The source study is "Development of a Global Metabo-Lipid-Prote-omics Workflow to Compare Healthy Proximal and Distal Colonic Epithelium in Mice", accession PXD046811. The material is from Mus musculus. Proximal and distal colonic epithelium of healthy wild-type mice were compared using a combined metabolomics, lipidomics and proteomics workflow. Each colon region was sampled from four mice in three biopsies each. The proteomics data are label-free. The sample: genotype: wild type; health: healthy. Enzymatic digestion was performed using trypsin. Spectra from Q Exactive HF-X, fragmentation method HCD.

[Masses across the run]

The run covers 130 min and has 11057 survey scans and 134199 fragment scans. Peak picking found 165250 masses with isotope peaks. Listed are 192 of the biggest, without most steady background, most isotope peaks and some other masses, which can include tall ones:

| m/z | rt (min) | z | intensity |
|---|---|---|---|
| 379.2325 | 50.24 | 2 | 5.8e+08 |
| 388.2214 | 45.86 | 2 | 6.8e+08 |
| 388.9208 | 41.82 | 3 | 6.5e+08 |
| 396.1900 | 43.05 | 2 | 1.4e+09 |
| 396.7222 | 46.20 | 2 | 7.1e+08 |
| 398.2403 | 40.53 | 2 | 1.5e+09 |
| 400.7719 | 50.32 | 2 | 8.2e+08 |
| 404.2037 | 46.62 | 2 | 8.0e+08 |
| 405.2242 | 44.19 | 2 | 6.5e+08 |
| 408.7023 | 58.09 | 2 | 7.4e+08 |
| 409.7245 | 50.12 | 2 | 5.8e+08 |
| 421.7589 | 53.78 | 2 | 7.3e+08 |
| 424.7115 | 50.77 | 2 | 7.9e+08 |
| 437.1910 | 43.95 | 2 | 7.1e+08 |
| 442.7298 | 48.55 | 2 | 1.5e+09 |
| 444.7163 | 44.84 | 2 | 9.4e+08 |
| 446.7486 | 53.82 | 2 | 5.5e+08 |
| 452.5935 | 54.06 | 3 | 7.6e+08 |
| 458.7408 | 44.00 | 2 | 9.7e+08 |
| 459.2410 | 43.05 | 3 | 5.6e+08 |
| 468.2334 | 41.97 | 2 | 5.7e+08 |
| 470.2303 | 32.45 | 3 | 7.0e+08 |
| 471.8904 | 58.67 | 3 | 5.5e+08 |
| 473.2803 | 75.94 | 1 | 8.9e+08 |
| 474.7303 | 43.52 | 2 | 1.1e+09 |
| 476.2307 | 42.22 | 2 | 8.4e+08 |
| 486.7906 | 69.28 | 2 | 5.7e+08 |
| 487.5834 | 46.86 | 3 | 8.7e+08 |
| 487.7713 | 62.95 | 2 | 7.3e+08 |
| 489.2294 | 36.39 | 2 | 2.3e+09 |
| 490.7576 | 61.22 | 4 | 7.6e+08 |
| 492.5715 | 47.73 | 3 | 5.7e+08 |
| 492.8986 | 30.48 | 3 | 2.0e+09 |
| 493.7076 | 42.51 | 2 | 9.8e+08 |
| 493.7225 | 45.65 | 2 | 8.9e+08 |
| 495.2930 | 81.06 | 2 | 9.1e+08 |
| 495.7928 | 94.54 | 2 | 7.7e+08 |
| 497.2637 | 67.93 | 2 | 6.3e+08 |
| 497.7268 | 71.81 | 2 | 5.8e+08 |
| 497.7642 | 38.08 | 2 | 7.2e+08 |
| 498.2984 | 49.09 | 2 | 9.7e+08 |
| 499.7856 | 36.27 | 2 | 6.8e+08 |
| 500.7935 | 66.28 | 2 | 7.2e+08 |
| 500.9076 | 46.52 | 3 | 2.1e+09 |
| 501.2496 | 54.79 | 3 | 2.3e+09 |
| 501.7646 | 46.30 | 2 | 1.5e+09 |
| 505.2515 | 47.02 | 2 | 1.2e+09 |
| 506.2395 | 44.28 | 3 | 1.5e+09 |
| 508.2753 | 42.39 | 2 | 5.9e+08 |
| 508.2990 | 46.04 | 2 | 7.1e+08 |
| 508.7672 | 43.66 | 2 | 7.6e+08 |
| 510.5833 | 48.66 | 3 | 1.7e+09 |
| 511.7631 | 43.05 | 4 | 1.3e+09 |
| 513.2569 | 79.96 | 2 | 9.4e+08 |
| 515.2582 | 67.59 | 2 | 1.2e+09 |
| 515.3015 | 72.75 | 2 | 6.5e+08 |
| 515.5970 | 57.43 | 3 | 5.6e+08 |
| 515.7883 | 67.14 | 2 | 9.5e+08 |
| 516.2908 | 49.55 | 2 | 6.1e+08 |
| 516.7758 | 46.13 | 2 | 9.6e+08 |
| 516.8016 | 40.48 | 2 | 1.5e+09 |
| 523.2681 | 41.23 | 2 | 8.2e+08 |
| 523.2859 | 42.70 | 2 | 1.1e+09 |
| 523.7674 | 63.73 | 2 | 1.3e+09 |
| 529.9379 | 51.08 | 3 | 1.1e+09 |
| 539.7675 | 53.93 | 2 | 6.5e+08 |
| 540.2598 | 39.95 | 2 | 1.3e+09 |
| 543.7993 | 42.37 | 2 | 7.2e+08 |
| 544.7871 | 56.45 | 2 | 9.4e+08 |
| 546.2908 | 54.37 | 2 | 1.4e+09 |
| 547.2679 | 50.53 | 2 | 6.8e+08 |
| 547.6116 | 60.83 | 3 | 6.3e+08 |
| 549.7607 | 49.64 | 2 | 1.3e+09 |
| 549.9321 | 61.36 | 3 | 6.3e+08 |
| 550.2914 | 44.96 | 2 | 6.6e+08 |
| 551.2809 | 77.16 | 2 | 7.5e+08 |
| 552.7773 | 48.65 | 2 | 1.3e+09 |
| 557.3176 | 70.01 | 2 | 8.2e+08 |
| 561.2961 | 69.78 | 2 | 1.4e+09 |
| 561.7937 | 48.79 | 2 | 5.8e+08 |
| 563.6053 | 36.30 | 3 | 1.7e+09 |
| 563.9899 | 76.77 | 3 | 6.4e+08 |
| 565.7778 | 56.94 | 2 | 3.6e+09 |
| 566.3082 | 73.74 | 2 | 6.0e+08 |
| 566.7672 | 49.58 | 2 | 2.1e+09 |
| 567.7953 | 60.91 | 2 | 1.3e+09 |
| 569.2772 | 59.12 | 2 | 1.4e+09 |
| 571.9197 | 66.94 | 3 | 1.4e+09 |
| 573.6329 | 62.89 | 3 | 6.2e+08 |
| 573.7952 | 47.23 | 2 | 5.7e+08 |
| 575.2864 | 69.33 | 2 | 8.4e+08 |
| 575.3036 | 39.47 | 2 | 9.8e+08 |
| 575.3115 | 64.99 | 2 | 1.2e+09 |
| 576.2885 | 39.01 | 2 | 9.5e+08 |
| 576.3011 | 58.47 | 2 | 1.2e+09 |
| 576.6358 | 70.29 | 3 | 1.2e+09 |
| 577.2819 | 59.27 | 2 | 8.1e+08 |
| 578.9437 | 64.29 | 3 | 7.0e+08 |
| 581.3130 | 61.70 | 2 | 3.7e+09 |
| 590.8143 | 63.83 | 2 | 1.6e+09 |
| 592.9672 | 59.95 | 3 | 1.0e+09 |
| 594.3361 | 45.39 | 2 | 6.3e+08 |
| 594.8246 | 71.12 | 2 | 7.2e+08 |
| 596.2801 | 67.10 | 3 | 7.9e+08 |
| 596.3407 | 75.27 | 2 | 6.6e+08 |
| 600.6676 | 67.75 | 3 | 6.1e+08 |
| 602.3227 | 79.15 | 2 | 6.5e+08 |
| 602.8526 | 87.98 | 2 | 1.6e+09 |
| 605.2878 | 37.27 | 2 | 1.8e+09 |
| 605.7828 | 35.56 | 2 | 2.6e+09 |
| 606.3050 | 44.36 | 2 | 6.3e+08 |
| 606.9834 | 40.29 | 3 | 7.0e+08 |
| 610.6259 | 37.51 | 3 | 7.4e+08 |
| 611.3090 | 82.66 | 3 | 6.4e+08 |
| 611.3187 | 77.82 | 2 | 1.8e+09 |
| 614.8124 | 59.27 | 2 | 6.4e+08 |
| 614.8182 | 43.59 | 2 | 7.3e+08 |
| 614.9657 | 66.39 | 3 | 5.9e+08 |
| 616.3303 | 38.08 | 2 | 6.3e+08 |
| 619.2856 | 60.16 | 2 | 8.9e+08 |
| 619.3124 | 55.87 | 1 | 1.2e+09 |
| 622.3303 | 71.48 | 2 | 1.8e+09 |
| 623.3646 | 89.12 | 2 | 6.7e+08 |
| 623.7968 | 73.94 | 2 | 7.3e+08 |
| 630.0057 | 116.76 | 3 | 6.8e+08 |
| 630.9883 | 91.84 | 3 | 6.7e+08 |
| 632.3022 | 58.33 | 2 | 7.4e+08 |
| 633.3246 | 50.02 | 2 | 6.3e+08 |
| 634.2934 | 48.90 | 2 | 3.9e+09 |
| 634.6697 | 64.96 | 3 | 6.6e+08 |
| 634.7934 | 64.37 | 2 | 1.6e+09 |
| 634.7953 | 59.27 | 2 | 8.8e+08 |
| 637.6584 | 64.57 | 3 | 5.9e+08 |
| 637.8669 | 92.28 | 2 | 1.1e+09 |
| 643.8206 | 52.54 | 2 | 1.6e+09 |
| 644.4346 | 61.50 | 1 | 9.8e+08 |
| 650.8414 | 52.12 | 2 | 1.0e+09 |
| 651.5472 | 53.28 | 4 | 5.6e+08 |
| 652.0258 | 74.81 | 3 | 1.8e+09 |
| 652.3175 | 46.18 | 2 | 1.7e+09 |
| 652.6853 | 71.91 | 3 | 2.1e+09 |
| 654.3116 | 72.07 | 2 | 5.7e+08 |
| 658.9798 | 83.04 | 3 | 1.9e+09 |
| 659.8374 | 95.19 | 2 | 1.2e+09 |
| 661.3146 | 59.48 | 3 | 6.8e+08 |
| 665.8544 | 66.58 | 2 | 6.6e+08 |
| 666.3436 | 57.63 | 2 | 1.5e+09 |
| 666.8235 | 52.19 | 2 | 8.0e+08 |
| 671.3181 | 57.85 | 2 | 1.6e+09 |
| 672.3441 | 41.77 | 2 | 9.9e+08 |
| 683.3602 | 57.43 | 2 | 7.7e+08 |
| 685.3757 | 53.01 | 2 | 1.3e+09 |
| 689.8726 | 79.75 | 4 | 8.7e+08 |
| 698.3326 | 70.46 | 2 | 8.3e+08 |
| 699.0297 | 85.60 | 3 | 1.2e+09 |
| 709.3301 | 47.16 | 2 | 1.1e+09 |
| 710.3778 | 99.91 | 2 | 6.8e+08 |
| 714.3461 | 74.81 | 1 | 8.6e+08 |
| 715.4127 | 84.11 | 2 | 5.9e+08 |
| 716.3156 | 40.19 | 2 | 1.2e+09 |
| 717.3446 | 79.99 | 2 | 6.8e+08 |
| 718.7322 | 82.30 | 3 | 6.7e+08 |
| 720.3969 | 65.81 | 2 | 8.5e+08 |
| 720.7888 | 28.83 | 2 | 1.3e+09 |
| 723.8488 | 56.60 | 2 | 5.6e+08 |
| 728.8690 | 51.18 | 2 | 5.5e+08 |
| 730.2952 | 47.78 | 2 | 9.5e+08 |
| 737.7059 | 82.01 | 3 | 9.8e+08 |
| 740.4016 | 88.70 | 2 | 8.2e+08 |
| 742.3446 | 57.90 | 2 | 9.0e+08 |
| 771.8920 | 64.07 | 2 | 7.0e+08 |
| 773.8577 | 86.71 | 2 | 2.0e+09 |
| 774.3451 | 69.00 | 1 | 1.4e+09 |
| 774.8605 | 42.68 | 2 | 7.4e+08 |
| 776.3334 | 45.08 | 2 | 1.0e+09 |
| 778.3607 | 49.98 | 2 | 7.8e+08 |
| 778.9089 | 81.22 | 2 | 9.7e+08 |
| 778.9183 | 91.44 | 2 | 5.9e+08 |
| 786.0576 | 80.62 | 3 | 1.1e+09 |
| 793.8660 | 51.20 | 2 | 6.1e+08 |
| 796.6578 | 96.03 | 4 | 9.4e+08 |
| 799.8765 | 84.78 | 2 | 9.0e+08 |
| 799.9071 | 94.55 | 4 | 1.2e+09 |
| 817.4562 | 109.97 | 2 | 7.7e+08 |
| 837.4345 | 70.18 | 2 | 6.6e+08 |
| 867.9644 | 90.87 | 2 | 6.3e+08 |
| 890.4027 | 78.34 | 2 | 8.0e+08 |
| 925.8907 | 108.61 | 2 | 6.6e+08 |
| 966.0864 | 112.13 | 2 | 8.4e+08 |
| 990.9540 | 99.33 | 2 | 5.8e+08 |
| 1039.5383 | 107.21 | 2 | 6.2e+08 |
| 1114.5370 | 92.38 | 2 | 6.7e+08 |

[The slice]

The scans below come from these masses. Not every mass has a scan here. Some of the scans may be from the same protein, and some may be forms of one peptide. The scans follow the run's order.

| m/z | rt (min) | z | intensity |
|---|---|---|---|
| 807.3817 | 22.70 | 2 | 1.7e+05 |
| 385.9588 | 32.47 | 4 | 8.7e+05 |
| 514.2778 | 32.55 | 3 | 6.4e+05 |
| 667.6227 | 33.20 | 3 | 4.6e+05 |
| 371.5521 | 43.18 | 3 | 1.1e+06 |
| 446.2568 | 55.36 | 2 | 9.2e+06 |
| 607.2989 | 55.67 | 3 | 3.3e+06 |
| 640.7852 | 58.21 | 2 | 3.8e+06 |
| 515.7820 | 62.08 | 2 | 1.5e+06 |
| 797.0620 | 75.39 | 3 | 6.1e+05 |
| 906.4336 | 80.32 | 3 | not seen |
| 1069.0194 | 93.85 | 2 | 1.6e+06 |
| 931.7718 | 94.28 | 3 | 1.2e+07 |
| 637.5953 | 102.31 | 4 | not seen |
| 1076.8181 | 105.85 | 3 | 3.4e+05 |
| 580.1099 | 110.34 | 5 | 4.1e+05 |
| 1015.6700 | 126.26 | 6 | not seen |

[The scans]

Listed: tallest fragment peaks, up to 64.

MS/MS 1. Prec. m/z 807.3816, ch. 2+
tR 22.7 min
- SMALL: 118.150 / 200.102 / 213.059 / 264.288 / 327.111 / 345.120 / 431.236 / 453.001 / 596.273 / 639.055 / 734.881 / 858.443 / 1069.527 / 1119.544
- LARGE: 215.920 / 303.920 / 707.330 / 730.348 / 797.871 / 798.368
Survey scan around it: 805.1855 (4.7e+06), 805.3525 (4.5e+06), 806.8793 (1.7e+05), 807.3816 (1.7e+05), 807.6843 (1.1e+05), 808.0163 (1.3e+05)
Assignments: 200.102 b2, 327.111 internal-PSC[+57.0215]-H2O, 345.120 internal-PSC[+57.0215], 431.236 y4, 707.330 y13++, 730.348 y7, 797.871 precursor-H2O++, 798.368 precursor-NH3++, 858.443 y8
Peptide: QAPSC[+57.0215]PNKPSDGQAR isolated at M+1 [90%]

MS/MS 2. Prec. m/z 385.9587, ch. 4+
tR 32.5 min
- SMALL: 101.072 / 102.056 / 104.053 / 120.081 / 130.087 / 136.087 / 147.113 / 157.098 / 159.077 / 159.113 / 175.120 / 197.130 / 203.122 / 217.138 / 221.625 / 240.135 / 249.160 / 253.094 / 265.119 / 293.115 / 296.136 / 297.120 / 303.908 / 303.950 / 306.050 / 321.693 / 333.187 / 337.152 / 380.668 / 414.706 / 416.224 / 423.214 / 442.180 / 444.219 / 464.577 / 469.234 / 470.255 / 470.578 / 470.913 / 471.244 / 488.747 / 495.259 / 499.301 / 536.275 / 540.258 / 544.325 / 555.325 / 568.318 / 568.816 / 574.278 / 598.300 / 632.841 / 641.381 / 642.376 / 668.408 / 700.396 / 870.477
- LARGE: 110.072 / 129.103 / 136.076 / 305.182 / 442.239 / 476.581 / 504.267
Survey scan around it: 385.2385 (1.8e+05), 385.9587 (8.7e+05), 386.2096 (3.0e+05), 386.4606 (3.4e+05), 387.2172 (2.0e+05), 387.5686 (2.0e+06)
Assignments: 102.056 imm E, 110.072 imm H, 129.103 y1-H2O, 130.087 y1-NH3, 136.076 imm Y, 147.113 y1, 159.077 internal-GT, 221.625 y4++, 249.160 a2, 253.094 internal-HD, 265.119 internal-YE-CO, 293.115 internal-YE, 296.136 internal-HGT, 305.182 y3, 442.239 y4, 476.581 y12+++, 495.259 y9-H2O++, 504.267 y9++, 555.325 y5, 568.318 y10++, 568.816 y10++ isotope, 632.841 y11++, 668.408 y6, 870.477 y8
Peptide: IYEKHDSLLHGTK [99%]

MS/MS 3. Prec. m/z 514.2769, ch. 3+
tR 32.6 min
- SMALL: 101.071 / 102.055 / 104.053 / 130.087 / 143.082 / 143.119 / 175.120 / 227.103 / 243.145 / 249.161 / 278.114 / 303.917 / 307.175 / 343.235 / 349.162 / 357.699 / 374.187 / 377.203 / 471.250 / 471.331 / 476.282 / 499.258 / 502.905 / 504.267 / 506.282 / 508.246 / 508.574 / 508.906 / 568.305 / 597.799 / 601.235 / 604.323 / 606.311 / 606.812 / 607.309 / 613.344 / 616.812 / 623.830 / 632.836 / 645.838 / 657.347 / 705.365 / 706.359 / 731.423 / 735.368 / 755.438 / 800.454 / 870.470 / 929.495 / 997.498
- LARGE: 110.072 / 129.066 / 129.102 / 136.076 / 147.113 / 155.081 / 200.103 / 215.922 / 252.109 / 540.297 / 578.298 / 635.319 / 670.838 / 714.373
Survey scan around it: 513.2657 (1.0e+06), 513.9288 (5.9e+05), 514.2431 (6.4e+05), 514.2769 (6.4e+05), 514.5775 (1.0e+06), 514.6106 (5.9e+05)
Same neutral mass as scan 2, in a different charge state and at about the same time. The peaks in common include that scan's y1, y8, y9++, y10++ and y11++.
Assignments: 102.055 imm E, 110.072 imm H, 129.102 y1-H2O, 130.087 y1-NH3, 136.076 imm Y, 147.113 y1, 249.161 a2, 504.267 y9++, 568.305 y10++, 623.830 y11-H2O++, 632.836 y11++, 705.365 y12-H2O++, 714.373 y12++, 755.438 y7, 870.470 y8
Peptide: IYEKHDSLLHGTK [99%]

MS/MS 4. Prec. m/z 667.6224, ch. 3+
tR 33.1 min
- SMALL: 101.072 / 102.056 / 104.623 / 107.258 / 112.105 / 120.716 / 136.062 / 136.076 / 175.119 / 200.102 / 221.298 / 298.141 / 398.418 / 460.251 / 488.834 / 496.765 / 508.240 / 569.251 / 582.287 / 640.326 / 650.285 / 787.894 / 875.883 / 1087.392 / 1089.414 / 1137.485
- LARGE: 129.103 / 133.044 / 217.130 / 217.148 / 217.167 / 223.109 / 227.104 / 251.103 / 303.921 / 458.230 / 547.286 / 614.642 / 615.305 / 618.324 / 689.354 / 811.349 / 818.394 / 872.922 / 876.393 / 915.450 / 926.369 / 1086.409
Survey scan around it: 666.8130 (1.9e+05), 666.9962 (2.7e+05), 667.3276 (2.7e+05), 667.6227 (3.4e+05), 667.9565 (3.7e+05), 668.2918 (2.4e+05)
Assignments: 102.056 imm E, 133.044 imm C(cam), 136.076 imm Y, 175.119 y1, 298.141 b5++, 458.230 y9++, 460.251 y4, 508.240 b4, 547.286 y5, 618.324 y6, 689.354 y7, 811.349 b7, 818.394 y8, 915.450 y9, 926.369 b8, 1086.409 b9
Peptide: KSYESSEDC[+57.0215]PEAASSPTR [99%]

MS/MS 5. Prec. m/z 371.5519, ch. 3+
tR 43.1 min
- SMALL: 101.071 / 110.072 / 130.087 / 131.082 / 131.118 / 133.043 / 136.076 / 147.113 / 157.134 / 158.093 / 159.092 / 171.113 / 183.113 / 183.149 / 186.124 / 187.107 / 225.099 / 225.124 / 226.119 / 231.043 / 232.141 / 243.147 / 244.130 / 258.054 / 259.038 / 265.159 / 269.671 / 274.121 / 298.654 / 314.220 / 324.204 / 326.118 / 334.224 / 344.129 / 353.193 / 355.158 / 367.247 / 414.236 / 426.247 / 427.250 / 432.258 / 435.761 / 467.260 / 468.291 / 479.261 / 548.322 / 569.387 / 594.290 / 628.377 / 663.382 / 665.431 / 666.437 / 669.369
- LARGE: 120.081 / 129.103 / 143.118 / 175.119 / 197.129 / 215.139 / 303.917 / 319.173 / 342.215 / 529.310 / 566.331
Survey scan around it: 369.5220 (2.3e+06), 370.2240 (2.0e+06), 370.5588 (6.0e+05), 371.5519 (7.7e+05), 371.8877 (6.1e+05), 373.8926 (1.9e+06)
Assignments: 158.093 y1-NH3, 175.119 y1, 215.139 a2, 225.124 b2-H2O, 232.141 y2, 243.147 internal-GGK, 265.159 y5++, 319.173 y3, 342.215 internal-GGKV, 427.250 y9-NH3++, 432.258 y4, 435.761 y9++, 467.260 b5-H2O, 529.310 y5, 566.331 b6-H2O, 628.377 y6, 663.382 b7-H2O
Peptide: ELGGKVPISGR [99%]

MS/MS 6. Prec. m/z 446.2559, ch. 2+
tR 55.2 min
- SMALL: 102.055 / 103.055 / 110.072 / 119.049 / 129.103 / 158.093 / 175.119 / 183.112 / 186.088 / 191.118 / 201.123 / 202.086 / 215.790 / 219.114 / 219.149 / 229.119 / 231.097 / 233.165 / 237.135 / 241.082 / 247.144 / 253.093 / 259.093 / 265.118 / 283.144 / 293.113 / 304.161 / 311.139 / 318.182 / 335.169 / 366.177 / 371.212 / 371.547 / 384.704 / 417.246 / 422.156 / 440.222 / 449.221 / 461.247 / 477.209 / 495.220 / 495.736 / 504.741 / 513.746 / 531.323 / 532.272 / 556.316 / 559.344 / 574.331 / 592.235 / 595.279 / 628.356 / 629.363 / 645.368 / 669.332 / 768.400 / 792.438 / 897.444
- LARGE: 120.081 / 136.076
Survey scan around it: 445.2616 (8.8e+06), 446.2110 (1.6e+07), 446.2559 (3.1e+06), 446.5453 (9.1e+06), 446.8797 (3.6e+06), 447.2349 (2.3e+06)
Assignments: 120.081 imm F, 158.093 y1-NH3, 175.119 y1, 219.149 a2, 247.144 b2, 318.182 b3, 461.247 y4, 556.316 y5-H2O, 574.331 y5, 645.368 y6, 792.438 y7
Peptide: VFALANTR [99%]
Likely also present: FYEEVHDLER (3+), giving 304.161 y2, 311.139 b2, 417.246 y3, 532.272 y4, 669.332 y5, 768.400 y6, 897.444 y7

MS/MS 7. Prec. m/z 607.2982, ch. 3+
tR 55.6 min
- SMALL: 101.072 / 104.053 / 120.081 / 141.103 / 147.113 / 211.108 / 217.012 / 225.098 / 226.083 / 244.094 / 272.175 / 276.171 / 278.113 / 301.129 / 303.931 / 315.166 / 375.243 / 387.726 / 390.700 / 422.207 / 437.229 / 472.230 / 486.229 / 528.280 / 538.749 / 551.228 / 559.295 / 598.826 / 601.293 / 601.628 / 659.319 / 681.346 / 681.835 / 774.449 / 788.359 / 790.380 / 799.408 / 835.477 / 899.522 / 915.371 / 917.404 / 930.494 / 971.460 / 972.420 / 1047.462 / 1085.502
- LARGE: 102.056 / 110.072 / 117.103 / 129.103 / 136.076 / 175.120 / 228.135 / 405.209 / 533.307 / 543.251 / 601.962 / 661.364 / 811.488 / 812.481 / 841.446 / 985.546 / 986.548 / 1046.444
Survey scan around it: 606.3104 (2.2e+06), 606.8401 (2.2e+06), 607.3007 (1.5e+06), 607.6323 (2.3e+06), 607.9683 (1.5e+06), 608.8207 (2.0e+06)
Assignments: 101.072 imm Q, 102.056 imm E, 104.053 imm M, 175.120 y1, 387.726 y6++, 405.209 y3, 528.280 b4, 533.307 y4, 601.293 precursor-H2O+++, 601.628 precursor-NH3+++, 601.962 precursor-NH3+++ isotope, 659.319 b5, 661.364 y5, 774.449 y6, 788.359 b6, 917.404 b7, 1046.444 b8
Peptide: RIEEMEEELQKTER [99%]

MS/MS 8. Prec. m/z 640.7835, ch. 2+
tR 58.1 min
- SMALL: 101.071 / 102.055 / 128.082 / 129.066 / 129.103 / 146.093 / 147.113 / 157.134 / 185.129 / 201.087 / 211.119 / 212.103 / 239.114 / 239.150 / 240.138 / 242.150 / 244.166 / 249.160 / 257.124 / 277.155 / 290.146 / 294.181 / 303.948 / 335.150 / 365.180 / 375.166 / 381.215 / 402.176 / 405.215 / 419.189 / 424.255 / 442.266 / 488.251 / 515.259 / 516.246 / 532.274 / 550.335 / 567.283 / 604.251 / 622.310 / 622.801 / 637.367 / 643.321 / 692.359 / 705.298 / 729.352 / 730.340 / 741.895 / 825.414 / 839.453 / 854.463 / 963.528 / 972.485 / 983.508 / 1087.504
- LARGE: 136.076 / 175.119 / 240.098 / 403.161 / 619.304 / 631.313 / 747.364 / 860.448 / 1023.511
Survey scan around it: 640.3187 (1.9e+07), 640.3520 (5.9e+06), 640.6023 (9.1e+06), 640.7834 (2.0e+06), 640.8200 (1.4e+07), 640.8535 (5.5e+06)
Assignments: 102.055 imm E, 157.134 a2, 175.119 y1, 185.129 b2, 335.150 y2, 604.251 y5, 705.298 y6
Peptide: ALEDFTGPDC[+57.0215]R [90%]
Likely also present: QQYLQSIEDR (2+), giving 257.124 b2, 290.146 y2, 419.189 y3, 532.274 y4, 619.304 y5, 747.364 y6, 860.448 y7, 1023.511 y8

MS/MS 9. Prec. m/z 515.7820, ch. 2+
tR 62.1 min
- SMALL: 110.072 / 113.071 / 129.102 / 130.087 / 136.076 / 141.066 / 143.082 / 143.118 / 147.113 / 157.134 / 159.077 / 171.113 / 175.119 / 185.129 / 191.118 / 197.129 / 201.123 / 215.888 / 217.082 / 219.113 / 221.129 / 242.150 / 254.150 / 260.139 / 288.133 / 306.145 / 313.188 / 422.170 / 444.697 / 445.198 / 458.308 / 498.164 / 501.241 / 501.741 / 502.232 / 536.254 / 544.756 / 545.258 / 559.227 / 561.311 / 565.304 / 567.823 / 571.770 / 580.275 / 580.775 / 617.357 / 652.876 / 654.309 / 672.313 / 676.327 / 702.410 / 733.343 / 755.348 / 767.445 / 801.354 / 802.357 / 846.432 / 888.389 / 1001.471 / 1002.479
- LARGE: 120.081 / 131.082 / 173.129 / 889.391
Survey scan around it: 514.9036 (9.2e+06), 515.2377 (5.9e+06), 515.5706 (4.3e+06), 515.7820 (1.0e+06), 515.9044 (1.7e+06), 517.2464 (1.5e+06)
Assignments: 157.134 a2, 175.119 y1, 185.129 b2, 242.150 b3, 676.327 y6, 846.432 y8
Peptide: ALGLDGESIR [90%]

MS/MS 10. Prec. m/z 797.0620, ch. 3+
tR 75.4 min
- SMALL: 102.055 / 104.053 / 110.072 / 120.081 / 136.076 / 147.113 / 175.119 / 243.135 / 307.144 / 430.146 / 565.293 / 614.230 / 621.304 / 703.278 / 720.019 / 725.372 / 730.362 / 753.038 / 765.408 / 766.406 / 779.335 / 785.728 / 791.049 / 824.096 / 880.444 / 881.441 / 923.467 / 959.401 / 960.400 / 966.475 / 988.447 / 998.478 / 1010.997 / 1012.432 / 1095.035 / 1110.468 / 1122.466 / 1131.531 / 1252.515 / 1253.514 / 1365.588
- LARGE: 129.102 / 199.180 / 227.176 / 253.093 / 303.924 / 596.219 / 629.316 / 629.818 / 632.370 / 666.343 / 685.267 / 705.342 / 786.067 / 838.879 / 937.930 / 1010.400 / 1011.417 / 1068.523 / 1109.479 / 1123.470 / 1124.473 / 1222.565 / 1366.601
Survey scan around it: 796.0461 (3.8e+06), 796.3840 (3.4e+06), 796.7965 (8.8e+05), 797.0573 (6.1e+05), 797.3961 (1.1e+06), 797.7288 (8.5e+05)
Assignments: 102.055 imm E, 104.053 imm M, 110.072 imm H, 120.081 imm F, 175.119 y1, 779.335 y6, 791.049 precursor-H2O+++, 838.879 y15++, 937.930 y17++, 988.447 y18++
Peptide: KLTATPTPLGGMTGFHMQTEDR [60%]

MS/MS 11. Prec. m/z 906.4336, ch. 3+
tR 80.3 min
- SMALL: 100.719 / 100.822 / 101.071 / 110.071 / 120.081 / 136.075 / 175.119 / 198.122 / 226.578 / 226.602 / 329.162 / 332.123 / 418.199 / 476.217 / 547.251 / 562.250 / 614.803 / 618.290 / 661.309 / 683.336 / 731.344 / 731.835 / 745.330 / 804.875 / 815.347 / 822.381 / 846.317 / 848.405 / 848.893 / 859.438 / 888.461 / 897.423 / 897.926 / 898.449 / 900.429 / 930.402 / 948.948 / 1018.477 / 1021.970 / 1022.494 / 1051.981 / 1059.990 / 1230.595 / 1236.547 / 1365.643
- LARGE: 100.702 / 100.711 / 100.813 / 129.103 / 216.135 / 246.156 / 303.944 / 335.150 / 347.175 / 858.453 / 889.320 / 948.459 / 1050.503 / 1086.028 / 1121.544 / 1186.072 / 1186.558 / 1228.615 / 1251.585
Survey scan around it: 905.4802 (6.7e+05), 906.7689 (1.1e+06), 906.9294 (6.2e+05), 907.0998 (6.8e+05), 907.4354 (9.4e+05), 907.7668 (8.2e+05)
Assignments: 110.071 imm H, 120.081 imm F, 175.119 y1, 198.122 b2-H2O, 216.135 b2, 246.156 y2, 329.162 b3-H2O, 347.175 b3, 418.199 y4, 476.217 b4, 547.251 b5, 614.803 y11++, 618.290 b6, 683.336 y12++, 745.330 b15++, 804.875 y15++, 822.381 b8, 848.405 y16++, 858.453 y8, 897.926 y17++, 900.429 precursor-H2O+++, 948.459 y18++, 1018.477 y9, 1022.494 b10, 1050.503 y20++, 1086.028 y21++, 1121.544 y22++, 1186.072 y23++, 1228.615 y11, 1236.547 b24++, 1251.585 y24++
Peptide: SKMEAAGFTVSGADHPIC[+57.0215]PVMLGDAR [99%]

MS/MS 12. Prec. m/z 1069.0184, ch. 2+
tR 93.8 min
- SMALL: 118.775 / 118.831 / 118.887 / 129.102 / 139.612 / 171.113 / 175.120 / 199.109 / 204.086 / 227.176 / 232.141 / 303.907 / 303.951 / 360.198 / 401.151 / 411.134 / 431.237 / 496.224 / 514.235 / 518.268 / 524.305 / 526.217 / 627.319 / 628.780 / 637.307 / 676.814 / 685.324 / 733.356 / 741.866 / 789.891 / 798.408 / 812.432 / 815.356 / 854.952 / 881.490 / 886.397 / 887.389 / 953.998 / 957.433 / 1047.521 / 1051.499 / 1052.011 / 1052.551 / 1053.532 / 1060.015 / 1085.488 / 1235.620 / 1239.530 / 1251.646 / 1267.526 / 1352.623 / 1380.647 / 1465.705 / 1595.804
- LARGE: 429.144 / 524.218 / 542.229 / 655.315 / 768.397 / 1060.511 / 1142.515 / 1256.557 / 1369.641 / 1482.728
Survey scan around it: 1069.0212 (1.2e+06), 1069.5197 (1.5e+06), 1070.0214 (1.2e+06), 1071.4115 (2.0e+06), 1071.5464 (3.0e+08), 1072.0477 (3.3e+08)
Assignments: 171.113 internal-PT-CO, 175.120 y1, 199.109 internal-PT, 227.176 internal-LL, 232.141 y2, 360.198 y3, 401.151 a4, 411.134 b4-H2O, 429.144 b4, 431.237 y4, 514.235 a5, 518.268 y5, 524.218 b5-H2O, 542.229 b5, 627.319 a6, 628.780 y12++, 637.307 b6-H2O, 655.315 b6, 676.814 y13-NH3++, 685.324 y13++, 733.356 y14-NH3++, 741.866 y14++, 768.397 b7, 789.891 y15-NH3++, 798.408 y15++, 815.356 y7, 854.952 y16++, 881.490 b8, 886.397 y8, 953.998 y18++, 957.433 y9, 1052.551 b10, 1060.015 precursor-H2O++, 1060.511 precursor-NH3++, 1085.488 y10, 1142.515 y11, 1239.530 y12-NH3, 1251.646 b12, 1256.557 y12, 1352.623 y13-NH3, 1369.641 y13, 1595.804 y15
Peptide: C[+39.9949]SPTLLLLNGQAAC[+57.0215]HSAQGR [75%]

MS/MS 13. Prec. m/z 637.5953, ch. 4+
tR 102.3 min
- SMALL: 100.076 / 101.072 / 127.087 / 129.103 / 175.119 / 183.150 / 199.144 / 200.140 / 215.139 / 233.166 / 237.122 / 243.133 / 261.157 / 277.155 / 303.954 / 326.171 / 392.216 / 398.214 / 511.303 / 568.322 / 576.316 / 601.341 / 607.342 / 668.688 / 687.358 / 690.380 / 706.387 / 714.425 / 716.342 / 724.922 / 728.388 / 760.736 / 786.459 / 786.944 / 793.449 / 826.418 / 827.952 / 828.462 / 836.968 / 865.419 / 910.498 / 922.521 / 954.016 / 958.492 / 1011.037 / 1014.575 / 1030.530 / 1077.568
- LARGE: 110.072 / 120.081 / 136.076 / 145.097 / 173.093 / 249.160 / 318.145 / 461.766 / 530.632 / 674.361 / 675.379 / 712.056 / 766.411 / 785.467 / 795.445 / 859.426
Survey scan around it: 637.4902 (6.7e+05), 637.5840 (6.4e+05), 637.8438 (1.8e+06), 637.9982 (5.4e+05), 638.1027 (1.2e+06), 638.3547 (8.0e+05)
Assignments: 110.072 imm H, 120.081 imm F, 129.103 y1-H2O, 215.139 a2, 243.133 b2, 261.157 y3, 326.171 internal-PID, 398.214 y4, 511.303 y5, 530.632 y15+++, 568.322 y6, 576.316 y11++, 607.342 y17+++, 690.380 y13++, 728.388 b6, 786.944 y15-NH3++, 795.445 y15++, 828.462 y8, 859.426 b7, 910.498 y17++, 958.492 b8, 1014.575 y10
Peptide: LEEKIDMVPIDLHSVFLGIHGGK [99%]

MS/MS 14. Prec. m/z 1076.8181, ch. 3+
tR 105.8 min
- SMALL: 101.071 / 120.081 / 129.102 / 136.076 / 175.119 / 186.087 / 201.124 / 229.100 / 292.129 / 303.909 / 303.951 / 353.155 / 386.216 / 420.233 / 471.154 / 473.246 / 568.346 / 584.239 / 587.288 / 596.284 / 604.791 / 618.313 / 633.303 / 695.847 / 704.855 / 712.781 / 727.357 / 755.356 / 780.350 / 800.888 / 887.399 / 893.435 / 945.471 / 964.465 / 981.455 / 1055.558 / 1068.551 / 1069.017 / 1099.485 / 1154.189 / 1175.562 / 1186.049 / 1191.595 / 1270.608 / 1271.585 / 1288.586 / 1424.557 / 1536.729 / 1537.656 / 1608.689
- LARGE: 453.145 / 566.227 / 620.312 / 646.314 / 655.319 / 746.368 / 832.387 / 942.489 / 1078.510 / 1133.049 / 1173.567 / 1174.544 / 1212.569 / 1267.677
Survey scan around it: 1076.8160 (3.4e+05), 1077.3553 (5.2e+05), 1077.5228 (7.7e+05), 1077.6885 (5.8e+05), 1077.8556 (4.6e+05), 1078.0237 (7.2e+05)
Assignments: 101.071 imm Q, 120.081 imm F, 129.102 y1-H2O, 136.076 imm Y, 420.233 y3, 473.246 y8++, 587.288 y10++, 596.284 b4, 620.312 y5, 712.781 b10++, 832.387 y7, 887.399 b6, 945.471 y8, 1173.567 y10, 1271.585 y11-NH3, 1288.586 y11, 1424.557 b10, 1537.656 b11, 1608.689 b12
Peptide: YREFYQC[+57.0215]DFDIAGQFDPMIPDAEC[+57.0215]LK [90%]

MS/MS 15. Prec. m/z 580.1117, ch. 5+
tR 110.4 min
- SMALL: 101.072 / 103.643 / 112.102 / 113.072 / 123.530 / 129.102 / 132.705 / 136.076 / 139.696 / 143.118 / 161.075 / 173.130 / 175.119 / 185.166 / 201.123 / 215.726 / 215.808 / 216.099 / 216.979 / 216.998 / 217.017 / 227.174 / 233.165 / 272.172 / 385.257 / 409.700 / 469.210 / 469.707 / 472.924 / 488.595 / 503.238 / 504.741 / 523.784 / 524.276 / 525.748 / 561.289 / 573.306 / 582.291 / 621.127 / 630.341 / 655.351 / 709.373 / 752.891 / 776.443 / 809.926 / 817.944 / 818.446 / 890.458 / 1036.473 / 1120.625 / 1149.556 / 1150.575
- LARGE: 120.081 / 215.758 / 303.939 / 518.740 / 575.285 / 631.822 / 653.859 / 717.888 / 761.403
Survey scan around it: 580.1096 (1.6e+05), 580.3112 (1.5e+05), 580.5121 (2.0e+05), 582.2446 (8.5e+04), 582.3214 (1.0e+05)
Assignments: 101.072 imm Q, 120.081 imm F, 136.076 imm Y, 173.130 internal-LS-CO, 175.119 y1, 201.123 internal-LS, 216.099 internal-SQ, 227.174 internal-LL, 272.172 y2, 385.257 y3, 469.210 b7++, 518.740 b8++, 523.784 y9++, 575.285 b9++, 630.341 y6, 631.822 b10++, 653.859 y11++, 709.373 y12-NH3++, 717.888 y12++, 752.891 y13-NH3++, 761.403 y13++, 817.944 y14++, 818.446 y14++ isotope, 890.458 y8, 1036.473 b8, 1149.556 b9
Peptide: HKYTYEDVLLLSQFIRPYGGMLPR [99%]

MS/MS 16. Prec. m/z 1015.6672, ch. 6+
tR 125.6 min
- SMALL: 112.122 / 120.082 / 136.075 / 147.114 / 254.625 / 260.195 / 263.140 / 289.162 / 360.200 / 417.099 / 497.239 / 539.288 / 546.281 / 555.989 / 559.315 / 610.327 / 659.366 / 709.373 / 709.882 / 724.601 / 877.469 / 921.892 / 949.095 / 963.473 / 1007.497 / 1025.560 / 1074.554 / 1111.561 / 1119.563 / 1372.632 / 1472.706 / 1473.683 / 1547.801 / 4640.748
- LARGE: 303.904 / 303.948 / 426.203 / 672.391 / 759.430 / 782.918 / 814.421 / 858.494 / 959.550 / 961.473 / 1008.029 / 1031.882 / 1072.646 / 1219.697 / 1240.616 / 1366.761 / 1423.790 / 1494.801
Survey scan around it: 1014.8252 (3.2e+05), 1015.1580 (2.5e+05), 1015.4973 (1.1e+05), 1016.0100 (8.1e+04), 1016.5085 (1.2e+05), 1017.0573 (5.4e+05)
Assignments: none
Peptide: no confident match

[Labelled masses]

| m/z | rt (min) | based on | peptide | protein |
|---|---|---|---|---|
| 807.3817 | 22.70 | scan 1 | QAPSC[+57.0215]PNKPSDGQAR isolated at M+1 | Lmod1 |
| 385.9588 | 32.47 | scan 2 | IYEKHDSLLHGTK | Mcm3 |
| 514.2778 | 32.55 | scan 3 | IYEKHDSLLHGTK | Mcm3 |
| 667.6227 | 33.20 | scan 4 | KSYESSEDC[+57.0215]PEAASSPTR | Alkbh5 |
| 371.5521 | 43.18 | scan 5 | ELGGKVPISGR | Mia3 |
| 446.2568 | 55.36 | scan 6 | VFALANTR | Lmod1 |
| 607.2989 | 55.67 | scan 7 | RIEEMEEELQKTER | Mia3 |
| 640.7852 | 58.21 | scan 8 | ALEDFTGPDC[+57.0215]R | Mia3 |
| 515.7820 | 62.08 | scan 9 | ALGLDGESIR | Zc3h7b |
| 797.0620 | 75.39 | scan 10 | KLTATPTPLGGMTGFHMQTEDR (uncertain) | Sf3b1, if the peptide is right |
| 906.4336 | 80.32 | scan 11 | SKMEAAGFTVSGADHPIC[+57.0215]PVMLGDAR | Gcat |
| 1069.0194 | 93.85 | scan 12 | C[+39.9949]SPTLLLLNGQAAC[+57.0215]HSAQGR (uncertain) | Cope, if the peptide is right |
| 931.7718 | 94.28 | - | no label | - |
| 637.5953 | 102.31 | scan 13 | LEEKIDMVPIDLHSVFLGIHGGK | Il1rn |
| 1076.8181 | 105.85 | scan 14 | YREFYQC[+57.0215]DFDIAGQFDPMIPDAEC[+57.0215]LK | Hars1 |
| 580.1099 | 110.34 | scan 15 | HKYTYEDVLLLSQFIRPYGGMLPR | Mrps18a |
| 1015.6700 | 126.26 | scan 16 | no label | - |

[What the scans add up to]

- Scans 1 and 6: 2 peptides of Leiomodin-1 (Lmod1, Q8BVA4). These scans cover residues 289-303 and 358-365 of its 595 residues.
- Scans 5, 7 and 8: 3 peptides of Transport and Golgi organization protein 1 homolog (Mia3, Q8BI84). These scans cover residues 52-62, 620-630 and 1599-1612 of its 1930 residues.